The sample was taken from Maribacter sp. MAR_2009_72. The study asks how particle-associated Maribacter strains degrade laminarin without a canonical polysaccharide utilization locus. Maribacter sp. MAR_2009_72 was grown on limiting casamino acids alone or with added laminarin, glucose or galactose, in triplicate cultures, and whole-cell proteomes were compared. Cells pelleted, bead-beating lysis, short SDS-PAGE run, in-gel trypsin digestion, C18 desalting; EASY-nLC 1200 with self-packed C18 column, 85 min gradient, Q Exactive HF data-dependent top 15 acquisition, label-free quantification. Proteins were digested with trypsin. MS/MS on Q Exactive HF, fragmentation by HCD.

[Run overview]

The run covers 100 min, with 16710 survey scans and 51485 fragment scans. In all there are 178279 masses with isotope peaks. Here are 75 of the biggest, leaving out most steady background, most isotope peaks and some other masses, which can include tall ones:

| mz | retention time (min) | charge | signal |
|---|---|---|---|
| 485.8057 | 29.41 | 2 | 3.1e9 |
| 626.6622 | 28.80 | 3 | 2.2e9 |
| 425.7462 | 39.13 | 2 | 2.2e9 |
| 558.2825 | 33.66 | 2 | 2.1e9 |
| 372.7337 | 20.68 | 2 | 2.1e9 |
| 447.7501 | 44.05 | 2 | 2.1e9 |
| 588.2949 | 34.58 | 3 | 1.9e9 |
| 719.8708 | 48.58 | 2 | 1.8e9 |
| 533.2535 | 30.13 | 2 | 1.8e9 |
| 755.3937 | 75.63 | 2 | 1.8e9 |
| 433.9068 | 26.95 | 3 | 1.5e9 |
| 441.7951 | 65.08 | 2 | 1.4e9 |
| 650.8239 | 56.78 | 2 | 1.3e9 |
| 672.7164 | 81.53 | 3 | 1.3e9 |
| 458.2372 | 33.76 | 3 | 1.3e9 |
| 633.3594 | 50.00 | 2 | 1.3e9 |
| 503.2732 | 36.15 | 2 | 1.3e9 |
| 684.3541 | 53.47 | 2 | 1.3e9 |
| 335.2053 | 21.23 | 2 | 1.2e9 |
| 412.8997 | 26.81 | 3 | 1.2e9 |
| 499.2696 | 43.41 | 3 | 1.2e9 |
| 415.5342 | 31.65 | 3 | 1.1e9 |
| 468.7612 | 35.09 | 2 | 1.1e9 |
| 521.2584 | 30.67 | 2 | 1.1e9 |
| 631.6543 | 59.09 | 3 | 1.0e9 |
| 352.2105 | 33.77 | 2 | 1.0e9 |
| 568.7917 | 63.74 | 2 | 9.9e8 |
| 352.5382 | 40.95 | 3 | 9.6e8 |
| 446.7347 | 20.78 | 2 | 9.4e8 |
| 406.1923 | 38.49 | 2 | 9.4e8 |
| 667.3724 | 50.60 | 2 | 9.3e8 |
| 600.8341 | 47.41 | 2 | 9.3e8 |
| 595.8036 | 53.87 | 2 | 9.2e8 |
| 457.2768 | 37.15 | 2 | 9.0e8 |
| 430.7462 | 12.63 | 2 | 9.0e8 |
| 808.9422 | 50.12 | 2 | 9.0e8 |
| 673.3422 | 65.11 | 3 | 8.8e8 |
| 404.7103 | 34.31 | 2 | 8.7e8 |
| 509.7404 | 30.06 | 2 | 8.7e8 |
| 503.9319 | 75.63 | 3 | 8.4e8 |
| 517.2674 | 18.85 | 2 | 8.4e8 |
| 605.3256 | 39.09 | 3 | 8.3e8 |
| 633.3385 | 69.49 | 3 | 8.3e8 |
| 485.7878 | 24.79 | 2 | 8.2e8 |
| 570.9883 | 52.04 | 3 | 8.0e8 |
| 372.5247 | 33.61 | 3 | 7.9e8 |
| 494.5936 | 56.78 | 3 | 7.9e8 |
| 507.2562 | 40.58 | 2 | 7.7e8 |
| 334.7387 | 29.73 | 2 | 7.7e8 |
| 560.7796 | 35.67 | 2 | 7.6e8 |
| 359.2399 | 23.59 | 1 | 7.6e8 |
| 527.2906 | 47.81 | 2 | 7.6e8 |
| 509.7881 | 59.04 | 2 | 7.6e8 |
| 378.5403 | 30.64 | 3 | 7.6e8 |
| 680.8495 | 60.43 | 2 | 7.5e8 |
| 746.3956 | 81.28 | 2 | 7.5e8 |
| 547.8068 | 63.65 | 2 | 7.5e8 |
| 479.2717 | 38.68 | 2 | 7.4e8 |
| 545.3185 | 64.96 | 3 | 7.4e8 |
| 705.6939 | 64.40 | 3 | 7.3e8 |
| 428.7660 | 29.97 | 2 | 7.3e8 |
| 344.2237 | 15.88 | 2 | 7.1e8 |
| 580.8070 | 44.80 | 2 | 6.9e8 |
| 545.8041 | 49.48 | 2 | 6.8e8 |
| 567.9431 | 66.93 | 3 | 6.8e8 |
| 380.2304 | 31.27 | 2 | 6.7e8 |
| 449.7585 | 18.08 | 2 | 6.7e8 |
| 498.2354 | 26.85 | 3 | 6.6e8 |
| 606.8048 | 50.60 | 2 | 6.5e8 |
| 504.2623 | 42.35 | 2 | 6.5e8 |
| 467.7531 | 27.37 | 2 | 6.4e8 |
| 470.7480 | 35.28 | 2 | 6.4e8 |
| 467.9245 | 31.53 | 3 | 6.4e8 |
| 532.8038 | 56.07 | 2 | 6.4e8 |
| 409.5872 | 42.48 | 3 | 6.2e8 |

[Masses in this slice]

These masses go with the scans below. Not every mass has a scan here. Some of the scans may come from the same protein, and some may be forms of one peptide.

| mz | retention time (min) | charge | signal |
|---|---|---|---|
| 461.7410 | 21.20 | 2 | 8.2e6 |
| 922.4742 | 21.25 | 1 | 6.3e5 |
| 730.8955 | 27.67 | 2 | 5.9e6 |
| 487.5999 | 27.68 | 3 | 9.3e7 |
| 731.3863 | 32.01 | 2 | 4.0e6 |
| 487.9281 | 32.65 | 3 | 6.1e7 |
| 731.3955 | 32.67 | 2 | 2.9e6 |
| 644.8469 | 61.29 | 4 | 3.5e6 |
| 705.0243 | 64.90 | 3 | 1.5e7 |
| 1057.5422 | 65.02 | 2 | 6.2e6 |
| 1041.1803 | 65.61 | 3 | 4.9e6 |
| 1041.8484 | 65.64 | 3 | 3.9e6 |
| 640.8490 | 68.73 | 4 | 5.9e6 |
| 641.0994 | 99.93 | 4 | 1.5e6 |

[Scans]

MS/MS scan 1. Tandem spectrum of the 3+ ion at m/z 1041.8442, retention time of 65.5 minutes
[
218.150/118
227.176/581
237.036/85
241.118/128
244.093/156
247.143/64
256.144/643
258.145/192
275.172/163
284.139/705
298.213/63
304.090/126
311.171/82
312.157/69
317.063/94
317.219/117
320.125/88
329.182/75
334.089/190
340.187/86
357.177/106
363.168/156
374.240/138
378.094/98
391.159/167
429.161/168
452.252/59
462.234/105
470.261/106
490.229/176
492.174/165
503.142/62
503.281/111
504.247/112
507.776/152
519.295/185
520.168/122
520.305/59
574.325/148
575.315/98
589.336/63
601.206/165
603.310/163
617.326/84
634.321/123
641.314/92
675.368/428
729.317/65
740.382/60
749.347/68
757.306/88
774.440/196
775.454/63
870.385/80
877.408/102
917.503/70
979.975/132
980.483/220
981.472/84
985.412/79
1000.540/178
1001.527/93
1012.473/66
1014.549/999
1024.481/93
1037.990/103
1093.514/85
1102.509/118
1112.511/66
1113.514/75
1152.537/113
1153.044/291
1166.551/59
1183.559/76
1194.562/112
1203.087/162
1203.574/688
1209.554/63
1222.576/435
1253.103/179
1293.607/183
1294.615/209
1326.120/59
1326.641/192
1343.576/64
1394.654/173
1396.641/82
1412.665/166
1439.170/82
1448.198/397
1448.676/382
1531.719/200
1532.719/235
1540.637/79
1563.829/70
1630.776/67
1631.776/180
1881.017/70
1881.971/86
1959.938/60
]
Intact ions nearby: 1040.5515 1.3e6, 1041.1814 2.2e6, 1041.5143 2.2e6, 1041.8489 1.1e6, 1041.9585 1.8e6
Assignment: IIAGDFVTTEDGTGIVHTAPTFGADDAMVAK picked at isotope +3 [99%]
Interpreted peaks: 227.18 -> b2, 1222.58 -> y12, 1153.04 -> y23++ iso1, 1532.72 -> y15 iso1, 980.48 -> y20++ iso1, 1294.62 -> y13 iso1, 1531.72 -> y15, 519.30 -> y5, 1293.61 -> y13, 1631.78 -> y16 iso1, 1394.65 -> y14, 391.16 -> int. AGDF, 1203.09 -> y24++, 244.09 -> int. AGD, 979.98 -> y20++, 634.32 -> y6, 218.15 -> y2, 317.22 -> y3, 1152.54 -> y23++, 1194.56 -> y24-NH3++, 470.26 -> b5, 357.18 -> int. IAGD, 877.41 -> y9, 1024.48 -> y10, 320.13 -> int. GDF, 1093.51 -> y22-NH3++, 617.33 -> b6, 1439.17 -> y29-NH3++, 329.18 -> int. GTGI, 749.35 -> y7, 1630.78 -> y16, 298.21 -> b3, 589.34 -> a6, 452.25 -> b5-H2O, 1326.12 -> y26++

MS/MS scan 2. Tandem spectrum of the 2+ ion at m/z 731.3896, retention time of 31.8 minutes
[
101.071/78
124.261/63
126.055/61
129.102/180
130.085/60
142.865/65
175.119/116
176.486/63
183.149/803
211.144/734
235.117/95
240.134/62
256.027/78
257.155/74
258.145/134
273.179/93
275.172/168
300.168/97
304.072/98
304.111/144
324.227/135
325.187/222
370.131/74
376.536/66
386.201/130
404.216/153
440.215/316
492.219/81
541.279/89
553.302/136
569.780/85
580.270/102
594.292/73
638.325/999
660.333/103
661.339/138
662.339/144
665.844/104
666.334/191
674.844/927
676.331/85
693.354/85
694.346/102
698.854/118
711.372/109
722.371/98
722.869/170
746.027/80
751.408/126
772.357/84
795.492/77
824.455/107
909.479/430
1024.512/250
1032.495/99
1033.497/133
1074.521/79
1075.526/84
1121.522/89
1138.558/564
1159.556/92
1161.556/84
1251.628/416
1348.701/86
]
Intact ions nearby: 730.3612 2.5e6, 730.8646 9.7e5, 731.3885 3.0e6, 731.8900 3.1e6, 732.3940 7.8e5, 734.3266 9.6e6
Assignment: IPLNN(+0.98)GTLPHEQK [99%]
Interpreted peaks: 638.33 -> y5, 674.84 -> y12++, 183.15 -> a2, 211.14 -> b2, 1138.56 -> y10, 909.48 -> y8, 1251.63 -> y11, 440.22 -> int. PLNN(+0.98), 1024.51 -> y9, 325.19 -> int. PLN, 666.33 -> y12-NH3++, 129.10 -> y1-H2O, 722.87 -> precursor-NH3++, 275.17 -> y2, 404.22 -> y3, 553.30 -> b5, 324.23 -> b3, 258.15 -> y2-NH3, 386.20 -> y3-H2O, 751.41 -> y6, 711.37 -> b7, 824.46 -> b8, 665.84 -> y12-H2O++, 694.35 -> b7-NH3, 722.37 -> precursor-H2O++, 1121.52 -> y10-NH3, 541.28 -> y4, 1348.70 -> y12, 693.35 -> b7-H2O, 569.78 -> y10++, 492.22 -> int. PHEQ, 101.07 -> imm(Q), 130.09 -> y1-NH3

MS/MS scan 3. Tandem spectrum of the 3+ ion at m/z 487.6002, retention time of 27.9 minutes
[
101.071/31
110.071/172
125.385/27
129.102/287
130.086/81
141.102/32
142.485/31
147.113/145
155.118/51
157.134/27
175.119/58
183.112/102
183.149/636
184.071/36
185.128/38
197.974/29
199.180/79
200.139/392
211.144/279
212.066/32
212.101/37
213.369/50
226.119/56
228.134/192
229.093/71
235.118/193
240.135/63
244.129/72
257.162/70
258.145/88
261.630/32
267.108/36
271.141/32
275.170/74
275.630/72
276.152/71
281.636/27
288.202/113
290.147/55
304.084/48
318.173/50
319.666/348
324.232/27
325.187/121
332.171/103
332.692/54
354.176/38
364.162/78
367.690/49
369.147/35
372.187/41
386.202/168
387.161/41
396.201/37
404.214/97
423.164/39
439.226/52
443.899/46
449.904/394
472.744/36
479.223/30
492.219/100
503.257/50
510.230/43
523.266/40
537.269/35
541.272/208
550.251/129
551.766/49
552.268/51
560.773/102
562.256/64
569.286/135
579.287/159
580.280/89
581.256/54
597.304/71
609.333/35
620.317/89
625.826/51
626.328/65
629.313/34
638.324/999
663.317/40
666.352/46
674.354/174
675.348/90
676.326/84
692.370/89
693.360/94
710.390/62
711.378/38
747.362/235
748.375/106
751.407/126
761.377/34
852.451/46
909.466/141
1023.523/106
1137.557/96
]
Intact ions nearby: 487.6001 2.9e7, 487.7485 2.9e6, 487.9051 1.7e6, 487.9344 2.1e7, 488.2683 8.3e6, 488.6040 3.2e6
Against scan 2, this peptide measures about 0.99 Da lighter. The peaks in common include scan 2's b2, b3, y2, y3, y4, y5, y6 and y8. Moved by the same mass, divided by the ion's charge: scan 2's b7 to 710.39, y9 to 1023.52, y10 to 1137.56, y10++ to 569.29, y12++ to 674.35.
Assignment: IPLNNGTLPHEQK [99%]
Interpreted peaks: 638.32 -> y5, 183.15 -> a2, 449.90 -> y12+++, 200.14 -> int. LN-CO, 319.67 -> y5++, 129.10 -> y1-H2O, 211.14 -> b2, 541.27 -> y4, 235.12 -> int. PH, 228.13 -> int. LN, 674.35 -> y12++, 110.07 -> imm(H), 386.20 -> y3-H2O, 147.11 -> y1, 909.47 -> y8, 569.29 -> y10++, 751.41 -> y6, 325.19 -> int. PLN, 1023.52 -> y9, 560.77 -> y10-NH3++, 492.22 -> int. PHEQ, 404.21 -> y3, 1137.56 -> y10, 693.36 -> b7-NH3, 692.37 -> b7-H2O, 620.32 -> y5-H2O, 258.15 -> y2-NH3, 130.09 -> y1-NH3, 364.16 -> int. PHE, 275.17 -> y2, 229.09 -> int. NN, 257.16 -> y2-H2O, 626.33 -> y11++ iso1, 710.39 -> b7, 439.23 -> int. PLNN, 625.83 -> y11++, 503.26 -> y9-H2O++, 367.69 -> y6-NH3++, 852.45 -> y7, 387.16 -> int. NNGT, 523.27 -> y4-H2O, 267.11 -> int. HE, 609.33 -> b6, 271.14 -> y4++, 101.07 -> imm(Q), 324.23 -> b3

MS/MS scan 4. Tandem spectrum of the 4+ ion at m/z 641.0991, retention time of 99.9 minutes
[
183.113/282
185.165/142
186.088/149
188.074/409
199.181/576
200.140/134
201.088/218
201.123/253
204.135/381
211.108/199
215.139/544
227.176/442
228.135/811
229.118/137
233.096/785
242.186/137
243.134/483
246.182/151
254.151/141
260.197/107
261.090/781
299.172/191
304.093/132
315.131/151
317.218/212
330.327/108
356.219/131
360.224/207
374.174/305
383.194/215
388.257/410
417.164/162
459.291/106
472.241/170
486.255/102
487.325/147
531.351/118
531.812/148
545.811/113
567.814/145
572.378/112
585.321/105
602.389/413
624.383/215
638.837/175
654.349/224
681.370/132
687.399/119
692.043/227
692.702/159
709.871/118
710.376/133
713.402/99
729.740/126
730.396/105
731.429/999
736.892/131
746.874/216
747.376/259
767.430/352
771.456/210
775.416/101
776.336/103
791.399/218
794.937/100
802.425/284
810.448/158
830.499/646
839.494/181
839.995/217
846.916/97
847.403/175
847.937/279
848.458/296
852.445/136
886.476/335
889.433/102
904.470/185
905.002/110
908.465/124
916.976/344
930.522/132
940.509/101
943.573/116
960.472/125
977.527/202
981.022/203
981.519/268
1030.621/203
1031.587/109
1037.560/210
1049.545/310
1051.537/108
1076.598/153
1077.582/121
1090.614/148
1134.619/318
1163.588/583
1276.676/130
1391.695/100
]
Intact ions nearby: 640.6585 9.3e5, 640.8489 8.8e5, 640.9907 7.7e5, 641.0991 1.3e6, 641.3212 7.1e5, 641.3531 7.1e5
Assignment: MELILKEDVQNLGFKDDIVNVK picked at isotope +1 [99%]
Interpreted peaks: 233.10 -> a2, 261.09 -> b2, 767.43 -> y20+++, 916.98 -> y16++, 1134.62 -> y10, 374.17 -> b3, 802.43 -> y7, 981.52 -> y17++ iso1, 692.04 -> y18+++, 654.35 -> y17+++, 1037.56 -> y18++, 360.22 -> y3, 981.02 -> y17++, 472.24 -> int. KEDV, 810.45 -> y21+++, 246.18 -> y2, 567.81 -> y10++, 852.45 -> y15++, 681.37 -> y12++, 930.52 -> y8, 736.89 -> y13-NH3++, 356.22 -> int. ELI, 729.74 -> y19+++, 908.47 -> y16-NH3++, 1077.58 -> y9, 687.40 -> y6, 572.38 -> y5, 1051.54 -> b18++, 459.29 -> y4, 486.26 -> int. LKED, 794.94 -> y14++

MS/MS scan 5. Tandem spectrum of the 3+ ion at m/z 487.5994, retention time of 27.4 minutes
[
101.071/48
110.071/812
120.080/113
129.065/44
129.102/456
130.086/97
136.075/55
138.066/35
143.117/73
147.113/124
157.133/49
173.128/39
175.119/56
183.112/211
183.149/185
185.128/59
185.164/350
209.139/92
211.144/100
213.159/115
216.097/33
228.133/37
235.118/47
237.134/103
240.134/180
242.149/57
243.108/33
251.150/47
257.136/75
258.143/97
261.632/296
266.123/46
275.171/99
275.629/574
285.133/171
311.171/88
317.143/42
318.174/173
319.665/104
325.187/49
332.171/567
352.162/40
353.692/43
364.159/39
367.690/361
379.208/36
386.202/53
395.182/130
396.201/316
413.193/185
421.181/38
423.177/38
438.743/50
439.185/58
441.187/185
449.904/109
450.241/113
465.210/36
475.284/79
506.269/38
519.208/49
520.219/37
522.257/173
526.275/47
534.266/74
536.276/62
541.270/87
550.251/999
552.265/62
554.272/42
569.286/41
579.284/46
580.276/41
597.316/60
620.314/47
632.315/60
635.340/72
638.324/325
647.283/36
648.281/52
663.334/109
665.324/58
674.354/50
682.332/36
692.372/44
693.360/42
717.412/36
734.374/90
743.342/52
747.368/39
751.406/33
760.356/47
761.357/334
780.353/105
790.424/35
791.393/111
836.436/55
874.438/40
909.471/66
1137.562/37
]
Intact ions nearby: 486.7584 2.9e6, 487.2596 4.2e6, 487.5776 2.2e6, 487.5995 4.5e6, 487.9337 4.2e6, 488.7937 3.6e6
The same precursor as scan 3. Recurring here: that scan's y5, y5++, y6, y8, y10, y10++, y12++ and y12+++.
Assignment: IPLNNGTLPHEQK [99%]
Interpreted peaks: 110.07 -> imm(H), 129.10 -> y1-H2O, 367.69 -> y6-NH3++, 638.32 -> y5, 183.15 -> a2, 147.11 -> y1, 450.24 -> y12+++ iso1, 449.90 -> y12+++, 319.67 -> y5++, 211.14 -> b2, 275.17 -> y2, 258.14 -> y2-NH3, 130.09 -> y1-NH3, 734.37 -> y6-NH3, 541.27 -> y4, 909.47 -> y8, 386.20 -> y3-H2O, 674.35 -> y12++, 325.19 -> int. PLN, 101.07 -> imm(Q), 620.31 -> y5-H2O, 692.37 -> b7-H2O, 693.36 -> b7-NH3, 569.29 -> y10++, 364.16 -> int. PHE, 1137.56 -> y10, 751.41 -> y6

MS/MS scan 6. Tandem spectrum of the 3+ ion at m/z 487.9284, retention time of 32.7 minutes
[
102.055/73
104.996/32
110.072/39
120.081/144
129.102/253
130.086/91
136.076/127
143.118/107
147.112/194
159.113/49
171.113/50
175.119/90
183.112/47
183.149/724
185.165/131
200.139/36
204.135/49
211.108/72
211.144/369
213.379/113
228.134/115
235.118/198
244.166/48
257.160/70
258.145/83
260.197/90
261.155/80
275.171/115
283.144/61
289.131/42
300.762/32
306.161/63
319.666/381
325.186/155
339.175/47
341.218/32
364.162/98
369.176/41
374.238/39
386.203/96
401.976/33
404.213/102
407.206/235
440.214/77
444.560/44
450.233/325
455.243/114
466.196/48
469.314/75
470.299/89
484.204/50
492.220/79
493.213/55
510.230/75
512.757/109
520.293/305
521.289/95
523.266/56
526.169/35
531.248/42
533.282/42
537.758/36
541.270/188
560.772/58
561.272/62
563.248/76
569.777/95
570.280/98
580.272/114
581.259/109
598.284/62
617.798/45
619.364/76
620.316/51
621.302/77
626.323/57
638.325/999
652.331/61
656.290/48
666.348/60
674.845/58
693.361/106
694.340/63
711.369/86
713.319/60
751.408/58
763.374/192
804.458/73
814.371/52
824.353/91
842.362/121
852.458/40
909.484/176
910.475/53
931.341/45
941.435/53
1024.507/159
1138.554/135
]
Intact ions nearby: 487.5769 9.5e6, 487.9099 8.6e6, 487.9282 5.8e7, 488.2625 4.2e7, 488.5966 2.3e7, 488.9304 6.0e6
Same neutral mass as scan 2, at another charge. The peaks in common include that scan's y4, y5, y6, y8, y9, y10, y10++ and y12++.
Assignment: IPLNN(+0.98)GTLPHEQK [99%]
Interpreted peaks: 638.33 -> y5, 183.15 -> a2, 319.67 -> y5++, 211.14 -> b2, 450.23 -> y12+++, 129.10 -> y1-H2O, 235.12 -> int. PH, 147.11 -> y1, 541.27 -> y4, 909.48 -> y8, 1024.51 -> y9, 325.19 -> int. PLN, 1138.55 -> y10, 228.13 -> int. LN, 275.17 -> y2, 455.24 -> y8++, 512.76 -> y9++, 693.36 -> b7-H2O, 404.21 -> y3, 364.16 -> int. PHE, 570.28 -> y10++ iso1, 386.20 -> y3-H2O, 569.78 -> y10++, 130.09 -> y1-NH3, 711.37 -> b7, 258.15 -> y2-NH3, 492.22 -> int. PHEQ, 621.30 -> y5-NH3, 440.21 -> int. PLNN(+0.98), 102.06 -> imm(E), 257.16 -> y2-H2O, 694.34 -> b7-NH3, 561.27 -> y10-H2O++ iso1, 598.28 -> int. PLNN(+0.98)GT, 560.77 -> y10-H2O++, 674.85 -> y12++, 751.41 -> y6, 626.32 -> y11++, 523.27 -> y4-H2O, 620.32 -> y5-H2O, 852.46 -> y7, 110.07 -> imm(H), 200.14 -> int. LN-CO

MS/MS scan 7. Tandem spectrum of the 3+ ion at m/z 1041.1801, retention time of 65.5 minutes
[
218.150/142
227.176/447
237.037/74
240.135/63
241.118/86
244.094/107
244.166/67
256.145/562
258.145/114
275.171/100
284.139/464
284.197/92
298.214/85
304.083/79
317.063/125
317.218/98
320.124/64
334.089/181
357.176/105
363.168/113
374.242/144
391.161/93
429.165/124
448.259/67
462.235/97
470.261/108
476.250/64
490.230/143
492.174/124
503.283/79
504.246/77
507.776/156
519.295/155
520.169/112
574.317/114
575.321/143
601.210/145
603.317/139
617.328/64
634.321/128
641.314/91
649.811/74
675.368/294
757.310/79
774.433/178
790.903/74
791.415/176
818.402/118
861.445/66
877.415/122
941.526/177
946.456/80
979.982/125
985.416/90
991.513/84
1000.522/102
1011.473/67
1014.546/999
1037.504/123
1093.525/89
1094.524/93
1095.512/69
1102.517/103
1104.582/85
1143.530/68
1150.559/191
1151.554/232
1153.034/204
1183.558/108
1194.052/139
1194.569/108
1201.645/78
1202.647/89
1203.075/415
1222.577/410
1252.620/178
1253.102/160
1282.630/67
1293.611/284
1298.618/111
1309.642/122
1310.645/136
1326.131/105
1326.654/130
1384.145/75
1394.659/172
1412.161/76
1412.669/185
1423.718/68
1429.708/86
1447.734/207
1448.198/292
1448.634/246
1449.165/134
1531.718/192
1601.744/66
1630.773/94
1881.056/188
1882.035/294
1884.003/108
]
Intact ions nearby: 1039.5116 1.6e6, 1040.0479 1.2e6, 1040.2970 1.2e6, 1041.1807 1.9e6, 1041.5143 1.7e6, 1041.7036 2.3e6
Assignment: IIAGDFVTTEDGTGIVHTAPTFGADDAMVAK picked at isotope +1 [99%]
Interpreted peaks: 227.18 -> b2, 1203.08 -> y24++, 1222.58 -> y12, 1293.61 -> y13, 1531.72 -> y15, 1412.67 -> y28++ iso1, 1394.66 -> y14, 519.30 -> y5, 218.15 -> y2, 1194.05 -> y24-H2O++, 634.32 -> y6, 979.98 -> y20++, 1037.50 -> y21++, 877.42 -> y9, 470.26 -> b5, 1194.57 -> y24-NH3++, 244.09 -> int. AGD, 1326.13 -> y26++, 357.18 -> int. IAGD, 317.22 -> y3, 1630.77 -> y16, 391.16 -> int. AGDF, 298.21 -> b3, 1412.16 -> y28++, 1143.53 -> y23-H2O++, 448.26 -> y4, 617.33 -> b6, 320.12 -> int. GDF

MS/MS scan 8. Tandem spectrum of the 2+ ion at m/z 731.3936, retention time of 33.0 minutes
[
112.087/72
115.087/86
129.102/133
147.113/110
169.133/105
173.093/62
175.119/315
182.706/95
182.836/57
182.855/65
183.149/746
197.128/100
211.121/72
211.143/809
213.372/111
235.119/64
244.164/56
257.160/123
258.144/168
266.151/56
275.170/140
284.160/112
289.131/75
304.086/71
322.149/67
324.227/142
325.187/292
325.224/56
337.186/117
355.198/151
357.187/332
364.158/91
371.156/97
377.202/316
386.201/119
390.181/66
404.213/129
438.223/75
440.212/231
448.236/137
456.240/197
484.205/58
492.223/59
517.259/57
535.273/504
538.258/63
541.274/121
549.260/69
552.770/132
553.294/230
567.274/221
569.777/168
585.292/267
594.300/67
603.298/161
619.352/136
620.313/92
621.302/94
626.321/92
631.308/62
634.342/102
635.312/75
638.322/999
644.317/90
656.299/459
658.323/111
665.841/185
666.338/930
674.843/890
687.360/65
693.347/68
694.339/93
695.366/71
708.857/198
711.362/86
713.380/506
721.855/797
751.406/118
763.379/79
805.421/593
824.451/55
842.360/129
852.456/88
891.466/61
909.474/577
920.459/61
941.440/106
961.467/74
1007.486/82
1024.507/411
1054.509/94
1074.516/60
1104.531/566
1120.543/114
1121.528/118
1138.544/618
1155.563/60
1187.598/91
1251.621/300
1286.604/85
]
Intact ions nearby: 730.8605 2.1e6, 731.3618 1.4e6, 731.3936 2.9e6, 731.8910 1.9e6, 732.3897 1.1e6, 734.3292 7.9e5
Same precursor as scan 2. The peaks in common include that scan's y5, y6, y8, y9, y10, y10++, y11 and y12++.
Assignment: IPLNN(+0.98)GTLPHEQK [99%]
Interpreted peaks: 638.32 -> y5, 666.34 -> y12-NH3++, 674.84 -> y12++, 211.14 -> b2, 183.15 -> a2, 1138.54 -> y10, 909.47 -> y8, 1024.51 -> y9, 1251.62 -> y11, 325.19 -> int. PLN, 585.29 -> b11-H2O++, 440.21 -> int. PLNN(+0.98), 553.29 -> b5, 665.84 -> y12-H2O++, 569.78 -> y10++, 258.14 -> y2-NH3, 324.23 -> b3, 275.17 -> y2, 129.10 -> y1-H2O, 404.21 -> y3, 257.16 -> y2-H2O, 541.27 -> y4, 386.20 -> y3-H2O, 1121.53 -> y10-NH3, 751.41 -> y6, 1120.54 -> y10-H2O, 658.32 -> b12++, 147.11 -> y1, 621.30 -> y5-NH3, 694.34 -> b7-NH3, 620.31 -> y5-H2O, 626.32 -> y11++, 364.16 -> int. PHE, 1187.60 -> b11, 852.46 -> y7, 711.36 -> b7, 1007.49 -> y9-NH3, 693.35 -> b7-H2O, 594.30 -> b11++, 235.12 -> int. PH, 891.47 -> y8-H2O, 824.45 -> b8

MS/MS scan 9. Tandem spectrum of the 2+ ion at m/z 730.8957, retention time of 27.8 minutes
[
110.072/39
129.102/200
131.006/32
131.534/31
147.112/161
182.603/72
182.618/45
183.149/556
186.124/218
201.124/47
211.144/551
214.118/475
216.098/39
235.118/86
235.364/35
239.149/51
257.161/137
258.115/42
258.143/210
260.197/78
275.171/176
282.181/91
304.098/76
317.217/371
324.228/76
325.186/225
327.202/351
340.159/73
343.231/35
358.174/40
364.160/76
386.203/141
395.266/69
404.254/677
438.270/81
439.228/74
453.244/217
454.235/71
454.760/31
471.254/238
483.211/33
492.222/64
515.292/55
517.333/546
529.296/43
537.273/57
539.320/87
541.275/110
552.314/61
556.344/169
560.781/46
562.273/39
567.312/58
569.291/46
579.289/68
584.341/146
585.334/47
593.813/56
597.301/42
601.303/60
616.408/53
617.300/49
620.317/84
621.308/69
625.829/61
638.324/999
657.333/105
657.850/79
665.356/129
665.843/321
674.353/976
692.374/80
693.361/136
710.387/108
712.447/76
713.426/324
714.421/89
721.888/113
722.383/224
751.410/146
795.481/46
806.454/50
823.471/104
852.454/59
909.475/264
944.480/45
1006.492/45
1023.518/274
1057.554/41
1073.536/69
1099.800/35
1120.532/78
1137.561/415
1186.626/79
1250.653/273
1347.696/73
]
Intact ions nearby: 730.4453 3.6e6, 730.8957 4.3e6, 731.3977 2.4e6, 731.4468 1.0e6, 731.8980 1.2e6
The same neutral mass as scan 5, at another charge and at about the same time. The peaks in common include that scan's y2, y4, y5, y6, y8, y10, y10++ and y12++.
Assignment: IPLNNGTLPHEQK [99%]
Interpreted peaks: 638.32 -> y5, 674.35 -> y12++, 183.15 -> a2, 211.14 -> b2, 1137.56 -> y10, 665.84 -> y12-NH3++, 1023.52 -> y9, 1250.65 -> y11, 909.48 -> y8, 325.19 -> int. PLN, 722.38 -> precursor-NH3++, 258.14 -> y2-NH3, 129.10 -> y1-H2O, 275.17 -> y2, 147.11 -> y1, 751.41 -> y6, 386.20 -> y3-H2O, 257.16 -> y2-H2O, 693.36 -> b7-NH3, 665.36 -> y12-H2O++, 721.89 -> precursor-H2O++, 541.28 -> y4, 710.39 -> b7, 823.47 -> b8, 235.12 -> int. PH, 620.32 -> y5-H2O, 438.27 -> b4, 692.37 -> b7-H2O, 657.85 -> b12++, 1186.63 -> b11, 1120.53 -> y10-NH3, 364.16 -> int. PHE, 324.23 -> b3, 439.23 -> int. PLNN, 1347.70 -> y12, 621.31 -> y5-NH3, 492.22 -> int. PHEQ, 625.83 -> y11++, 552.31 -> b5, 852.45 -> y7, 593.81 -> b11++, 806.45 -> b8-NH3, 569.29 -> y10++, 560.78 -> y10-NH3++, 1006.49 -> y9-NH3, 529.30 -> b10++, 597.30 -> int. PLNNGT, 110.07 -> imm(H)

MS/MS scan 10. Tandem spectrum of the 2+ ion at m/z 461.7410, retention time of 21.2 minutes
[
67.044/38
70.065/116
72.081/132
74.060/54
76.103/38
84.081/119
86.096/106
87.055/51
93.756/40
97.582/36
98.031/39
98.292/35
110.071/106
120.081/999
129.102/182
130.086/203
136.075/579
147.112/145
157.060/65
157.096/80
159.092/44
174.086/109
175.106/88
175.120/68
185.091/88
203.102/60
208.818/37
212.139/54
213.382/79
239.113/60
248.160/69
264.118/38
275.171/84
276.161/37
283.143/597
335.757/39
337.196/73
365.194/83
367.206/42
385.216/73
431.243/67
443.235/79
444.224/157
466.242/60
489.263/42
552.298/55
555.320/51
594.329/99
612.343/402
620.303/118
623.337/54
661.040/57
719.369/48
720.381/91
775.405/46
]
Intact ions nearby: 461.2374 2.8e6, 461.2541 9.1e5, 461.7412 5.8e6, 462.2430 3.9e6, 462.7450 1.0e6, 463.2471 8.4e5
Assignment: FYGGIHTK [95%]
Interpreted peaks: 120.08 -> imm(F), 283.14 -> a2, 136.08 -> imm(Y), 612.34 -> y6, 130.09 -> y1-NH3, 129.10 -> y1-H2O, 147.11 -> y1, 84.08 -> imm(K-NH3), 86.10 -> imm(L/I), 110.07 -> imm(H), 594.33 -> y6-H2O, 365.19 -> int. GGIH, 385.22 -> y3, 248.16 -> y2, 239.11 -> int. HT, 74.06 -> imm(T), 555.32 -> y5, 775.41 -> y7, 367.21 -> y3-H2O

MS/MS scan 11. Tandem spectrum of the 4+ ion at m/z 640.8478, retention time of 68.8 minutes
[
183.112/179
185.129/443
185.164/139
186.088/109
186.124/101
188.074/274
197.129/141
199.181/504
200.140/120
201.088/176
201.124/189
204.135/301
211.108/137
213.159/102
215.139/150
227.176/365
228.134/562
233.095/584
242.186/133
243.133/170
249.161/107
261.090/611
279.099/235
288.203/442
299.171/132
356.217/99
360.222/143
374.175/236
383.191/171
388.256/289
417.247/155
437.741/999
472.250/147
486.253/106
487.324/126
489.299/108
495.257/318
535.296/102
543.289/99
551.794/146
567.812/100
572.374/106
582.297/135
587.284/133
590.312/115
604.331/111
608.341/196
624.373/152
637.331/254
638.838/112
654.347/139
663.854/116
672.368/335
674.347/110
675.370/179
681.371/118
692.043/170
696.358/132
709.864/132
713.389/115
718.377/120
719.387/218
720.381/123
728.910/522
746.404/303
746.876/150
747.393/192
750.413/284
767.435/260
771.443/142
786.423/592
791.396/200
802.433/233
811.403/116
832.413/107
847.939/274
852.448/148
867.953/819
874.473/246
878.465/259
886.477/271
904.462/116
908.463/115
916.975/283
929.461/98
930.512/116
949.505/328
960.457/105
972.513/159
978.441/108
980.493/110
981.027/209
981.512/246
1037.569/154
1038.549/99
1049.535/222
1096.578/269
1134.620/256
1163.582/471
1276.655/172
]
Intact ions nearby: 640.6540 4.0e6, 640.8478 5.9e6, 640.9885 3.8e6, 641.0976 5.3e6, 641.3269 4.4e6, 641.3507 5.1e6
Assignment: MELILKEDVQNLGFKDDIVNVK [99%]
Interpreted peaks: 261.09 -> b2, 786.42 -> y14-NH3++, 233.10 -> a2, 672.37 -> y12-H2O++, 916.98 -> y16++, 767.44 -> y20+++, 1134.62 -> y10, 374.18 -> b3, 802.43 -> y7, 981.03 -> y17++, 692.04 -> y18+++, 972.51 -> b8, 1037.57 -> y18++, 852.45 -> y15++, 360.22 -> y3, 654.35 -> y17+++, 681.37 -> y12++, 930.51 -> y8, 908.46 -> y16-NH3++, 486.25 -> int. LKED, 572.37 -> y5, 567.81 -> y10++, 356.22 -> int. ELI

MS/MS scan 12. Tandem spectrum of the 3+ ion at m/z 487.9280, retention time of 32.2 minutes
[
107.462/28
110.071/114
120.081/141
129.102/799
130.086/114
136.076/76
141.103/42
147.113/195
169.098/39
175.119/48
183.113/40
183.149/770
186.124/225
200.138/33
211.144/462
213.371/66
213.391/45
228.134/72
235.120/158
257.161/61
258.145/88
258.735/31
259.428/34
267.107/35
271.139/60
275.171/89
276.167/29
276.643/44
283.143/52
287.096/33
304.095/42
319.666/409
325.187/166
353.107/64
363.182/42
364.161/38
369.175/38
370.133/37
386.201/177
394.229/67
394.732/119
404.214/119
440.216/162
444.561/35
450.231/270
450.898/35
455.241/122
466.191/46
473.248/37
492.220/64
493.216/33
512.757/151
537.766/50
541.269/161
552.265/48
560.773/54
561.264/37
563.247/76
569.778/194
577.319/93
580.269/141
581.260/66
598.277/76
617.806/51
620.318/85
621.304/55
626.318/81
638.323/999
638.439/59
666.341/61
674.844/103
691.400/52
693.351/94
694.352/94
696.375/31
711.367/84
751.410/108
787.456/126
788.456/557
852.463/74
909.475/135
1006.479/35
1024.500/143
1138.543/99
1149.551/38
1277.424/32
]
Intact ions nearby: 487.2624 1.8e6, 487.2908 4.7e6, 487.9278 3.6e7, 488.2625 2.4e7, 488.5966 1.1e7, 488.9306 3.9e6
Same precursor as scan 6. Shared peaks include scan 6's y8++, y9, y9++, y10, y10++, y11++, y12++ and y12+++.
Assignment: IPLNN(+0.98)GTLPHEQK [99%]
Interpreted peaks: 638.32 -> y5, 129.10 -> y1-H2O, 183.15 -> a2, 211.14 -> b2, 319.67 -> y5++, 450.23 -> y12+++, 147.11 -> y1, 569.78 -> y10++, 386.20 -> y3-H2O, 325.19 -> int. PLN, 440.22 -> int. PLNN(+0.98), 541.27 -> y4, 235.12 -> int. PH, 512.76 -> y9++, 1024.50 -> y9, 909.48 -> y8, 455.24 -> y8++, 404.21 -> y3, 130.09 -> y1-NH3, 110.07 -> imm(H), 751.41 -> y6, 674.84 -> y12++, 1138.54 -> y10, 693.35 -> b7-H2O, 275.17 -> y2, 258.15 -> y2-NH3, 620.32 -> y5-H2O, 711.37 -> b7, 626.32 -> y11++, 852.46 -> y7, 228.13 -> int. LN, 492.22 -> int. PHEQ, 257.16 -> y2-H2O, 271.14 -> y4++, 621.30 -> y5-NH3, 560.77 -> y10-H2O++, 617.81 -> y11-NH3++, 364.16 -> int. PHE, 561.26 -> y10-NH3++, 267.11 -> int. HE, 287.10 -> int. NN(+0.98)G, 200.14 -> int. LN-CO

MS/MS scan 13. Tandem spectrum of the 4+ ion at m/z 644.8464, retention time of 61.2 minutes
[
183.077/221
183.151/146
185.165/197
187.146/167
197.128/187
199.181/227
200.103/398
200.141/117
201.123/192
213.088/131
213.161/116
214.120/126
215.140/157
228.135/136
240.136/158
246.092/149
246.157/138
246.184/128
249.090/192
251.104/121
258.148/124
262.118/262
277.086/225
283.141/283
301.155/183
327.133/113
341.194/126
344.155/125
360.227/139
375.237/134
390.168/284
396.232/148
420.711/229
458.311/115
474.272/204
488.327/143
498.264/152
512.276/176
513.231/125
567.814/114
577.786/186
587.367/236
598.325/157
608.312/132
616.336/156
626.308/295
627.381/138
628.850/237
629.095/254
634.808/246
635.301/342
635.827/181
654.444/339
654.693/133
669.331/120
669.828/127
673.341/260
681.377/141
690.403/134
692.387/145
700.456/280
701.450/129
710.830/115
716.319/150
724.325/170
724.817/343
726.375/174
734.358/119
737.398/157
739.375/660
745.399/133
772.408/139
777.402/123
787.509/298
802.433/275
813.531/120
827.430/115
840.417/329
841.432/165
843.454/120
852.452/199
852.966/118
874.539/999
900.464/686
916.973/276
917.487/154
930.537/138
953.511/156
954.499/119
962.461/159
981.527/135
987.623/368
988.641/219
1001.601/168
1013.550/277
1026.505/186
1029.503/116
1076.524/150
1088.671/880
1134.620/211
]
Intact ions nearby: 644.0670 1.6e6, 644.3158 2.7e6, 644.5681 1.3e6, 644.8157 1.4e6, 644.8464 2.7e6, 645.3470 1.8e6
Compared with scan 11, the neutral mass is about 15.99 Da heavier. Shared peaks include that scan's y3, y7, y10, y10++, y12++, y15++ and y16++. Moved by the same mass: that scan's b2 to 277.09, b3 to 390.17.
Assignment: M(+15.99)ELILKEDVQNLGFKDDIVNVK [90%]
Interpreted peaks: 390.17 -> b3, 916.97 -> y16++, 802.43 -> y7, 629.10 -> precursor-CH4SO++++ iso1, 628.85 -> precursor-CH4SO++++, 277.09 -> b2, 1134.62 -> y10, 852.45 -> y15++, 249.09 -> a2, 598.33 -> b5-H2O, 616.34 -> b5, 681.38 -> y12++, 360.23 -> y3, 930.54 -> y8, 745.40 -> y13++, 608.31 -> b10++, 213.09 -> b2-CH4SO, 246.18 -> y2, 843.45 -> y15-H2O++, 567.81 -> y10++

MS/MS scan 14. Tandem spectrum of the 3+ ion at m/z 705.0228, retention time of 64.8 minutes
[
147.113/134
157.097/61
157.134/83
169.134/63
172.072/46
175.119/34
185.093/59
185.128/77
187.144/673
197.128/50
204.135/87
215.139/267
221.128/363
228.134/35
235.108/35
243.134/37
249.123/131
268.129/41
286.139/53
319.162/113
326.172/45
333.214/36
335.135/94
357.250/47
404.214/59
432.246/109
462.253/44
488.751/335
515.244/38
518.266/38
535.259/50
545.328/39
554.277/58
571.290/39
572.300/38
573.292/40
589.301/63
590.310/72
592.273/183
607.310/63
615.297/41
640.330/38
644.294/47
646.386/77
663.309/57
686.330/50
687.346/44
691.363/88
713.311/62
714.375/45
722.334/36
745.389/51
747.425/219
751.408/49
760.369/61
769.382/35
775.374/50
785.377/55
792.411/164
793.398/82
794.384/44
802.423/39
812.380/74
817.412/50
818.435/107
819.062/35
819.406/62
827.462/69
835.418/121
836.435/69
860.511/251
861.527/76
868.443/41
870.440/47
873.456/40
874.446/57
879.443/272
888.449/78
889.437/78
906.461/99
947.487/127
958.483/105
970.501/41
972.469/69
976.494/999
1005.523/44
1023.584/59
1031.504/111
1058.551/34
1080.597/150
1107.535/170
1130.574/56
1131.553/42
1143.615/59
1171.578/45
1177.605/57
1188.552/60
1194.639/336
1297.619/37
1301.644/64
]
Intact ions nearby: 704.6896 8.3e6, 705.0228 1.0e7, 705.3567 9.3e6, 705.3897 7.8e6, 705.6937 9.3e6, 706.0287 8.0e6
Assignment: LASTSFIDAVMPSTTQESVK picked at isotope +1 [99%]
Interpreted peaks: 976.49 -> y9, 488.75 -> y9++, 879.44 -> y8, 1107.54 -> y10, 792.41 -> y7, 147.11 -> y1, 835.42 -> b8, 958.48 -> y9-H2O, 906.46 -> b9, 691.36 -> y6, 157.13 -> a2, 888.45 -> b9-H2O, 185.13 -> b2, 590.31 -> y5, 589.30 -> b6-H2O, 607.31 -> b6, 554.28 -> y10++, 286.14 -> int. DAV, 817.41 -> b8-H2O, 775.37 -> y7-NH3, 644.29 -> int. PSTTQE, 870.44 -> y16++, 462.25 -> y4, 1005.52 -> b10, 573.29 -> y5-NH3, 572.30 -> y5-H2O, 515.24 -> int. PSTTQ, 333.21 -> y3

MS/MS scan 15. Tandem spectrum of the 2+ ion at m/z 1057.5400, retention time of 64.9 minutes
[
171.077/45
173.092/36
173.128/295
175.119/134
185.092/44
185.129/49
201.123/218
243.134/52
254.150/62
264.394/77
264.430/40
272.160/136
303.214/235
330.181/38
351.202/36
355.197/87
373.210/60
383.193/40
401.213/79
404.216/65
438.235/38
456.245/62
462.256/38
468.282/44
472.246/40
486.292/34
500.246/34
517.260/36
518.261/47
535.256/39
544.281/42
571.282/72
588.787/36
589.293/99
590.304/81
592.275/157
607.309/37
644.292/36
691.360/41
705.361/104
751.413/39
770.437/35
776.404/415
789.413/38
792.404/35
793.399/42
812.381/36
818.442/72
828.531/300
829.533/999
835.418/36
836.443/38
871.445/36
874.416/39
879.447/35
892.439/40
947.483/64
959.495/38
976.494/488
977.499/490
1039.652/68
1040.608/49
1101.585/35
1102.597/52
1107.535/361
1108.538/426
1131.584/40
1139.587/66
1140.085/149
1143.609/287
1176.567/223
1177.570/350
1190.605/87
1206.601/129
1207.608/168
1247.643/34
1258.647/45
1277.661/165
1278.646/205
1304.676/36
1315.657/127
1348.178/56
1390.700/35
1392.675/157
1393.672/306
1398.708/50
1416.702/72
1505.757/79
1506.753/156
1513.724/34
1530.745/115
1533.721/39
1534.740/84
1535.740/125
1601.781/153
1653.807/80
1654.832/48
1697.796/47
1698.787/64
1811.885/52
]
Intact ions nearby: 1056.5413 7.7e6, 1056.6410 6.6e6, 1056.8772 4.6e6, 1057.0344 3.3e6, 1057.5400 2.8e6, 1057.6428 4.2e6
Assignment: LASTSFIDAVMPSTTQESVK picked at isotope +2 [99%]
Interpreted peaks: 977.50 -> y9 iso1, 976.49 -> y9, 1108.54 -> y10 iso1, 1107.54 -> y10, 1393.67 -> y13 iso1, 1207.61 -> y11 iso1, 1392.68 -> y13, 1506.75 -> y14 iso1, 272.16 -> b3, 1206.60 -> y11, 589.29 -> b6-H2O, 355.20 -> b4-H2O, 1505.76 -> y14, 254.15 -> b3-H2O, 373.21 -> b4, 185.13 -> b2, 691.36 -> y6, 462.26 -> y4, 607.31 -> b6, 835.42 -> b8, 879.45 -> y8, 792.40 -> y7

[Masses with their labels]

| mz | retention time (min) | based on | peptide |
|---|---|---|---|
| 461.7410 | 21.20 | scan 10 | FYGGIHTK |
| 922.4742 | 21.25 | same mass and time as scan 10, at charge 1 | FYGGIHTK |
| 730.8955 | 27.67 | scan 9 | IPLNNGTLPHEQK |
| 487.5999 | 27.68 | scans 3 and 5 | IPLNNGTLPHEQK |
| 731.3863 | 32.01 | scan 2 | IPLNN(+0.98)GTLPHEQK |
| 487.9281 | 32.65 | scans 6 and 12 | IPLNN(+0.98)GTLPHEQK |
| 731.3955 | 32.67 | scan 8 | IPLNN(+0.98)GTLPHEQK |
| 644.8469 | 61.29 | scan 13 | M(+15.99)ELILKEDVQNLGFKDDIVNVK |
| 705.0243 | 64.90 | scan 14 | LASTSFIDAVMPSTTQESVK picked at isotope +1 |
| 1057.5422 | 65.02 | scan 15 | LASTSFIDAVMPSTTQESVK picked at isotope +2 |
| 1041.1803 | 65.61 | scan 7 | IIAGDFVTTEDGTGIVHTAPTFGADDAMVAK picked at isotope +1 |
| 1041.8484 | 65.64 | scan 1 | IIAGDFVTTEDGTGIVHTAPTFGADDAMVAK picked at isotope +3 |
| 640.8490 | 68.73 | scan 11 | MELILKEDVQNLGFKDDIVNVK |
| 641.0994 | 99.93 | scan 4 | MELILKEDVQNLGFKDDIVNVK picked at isotope +1 |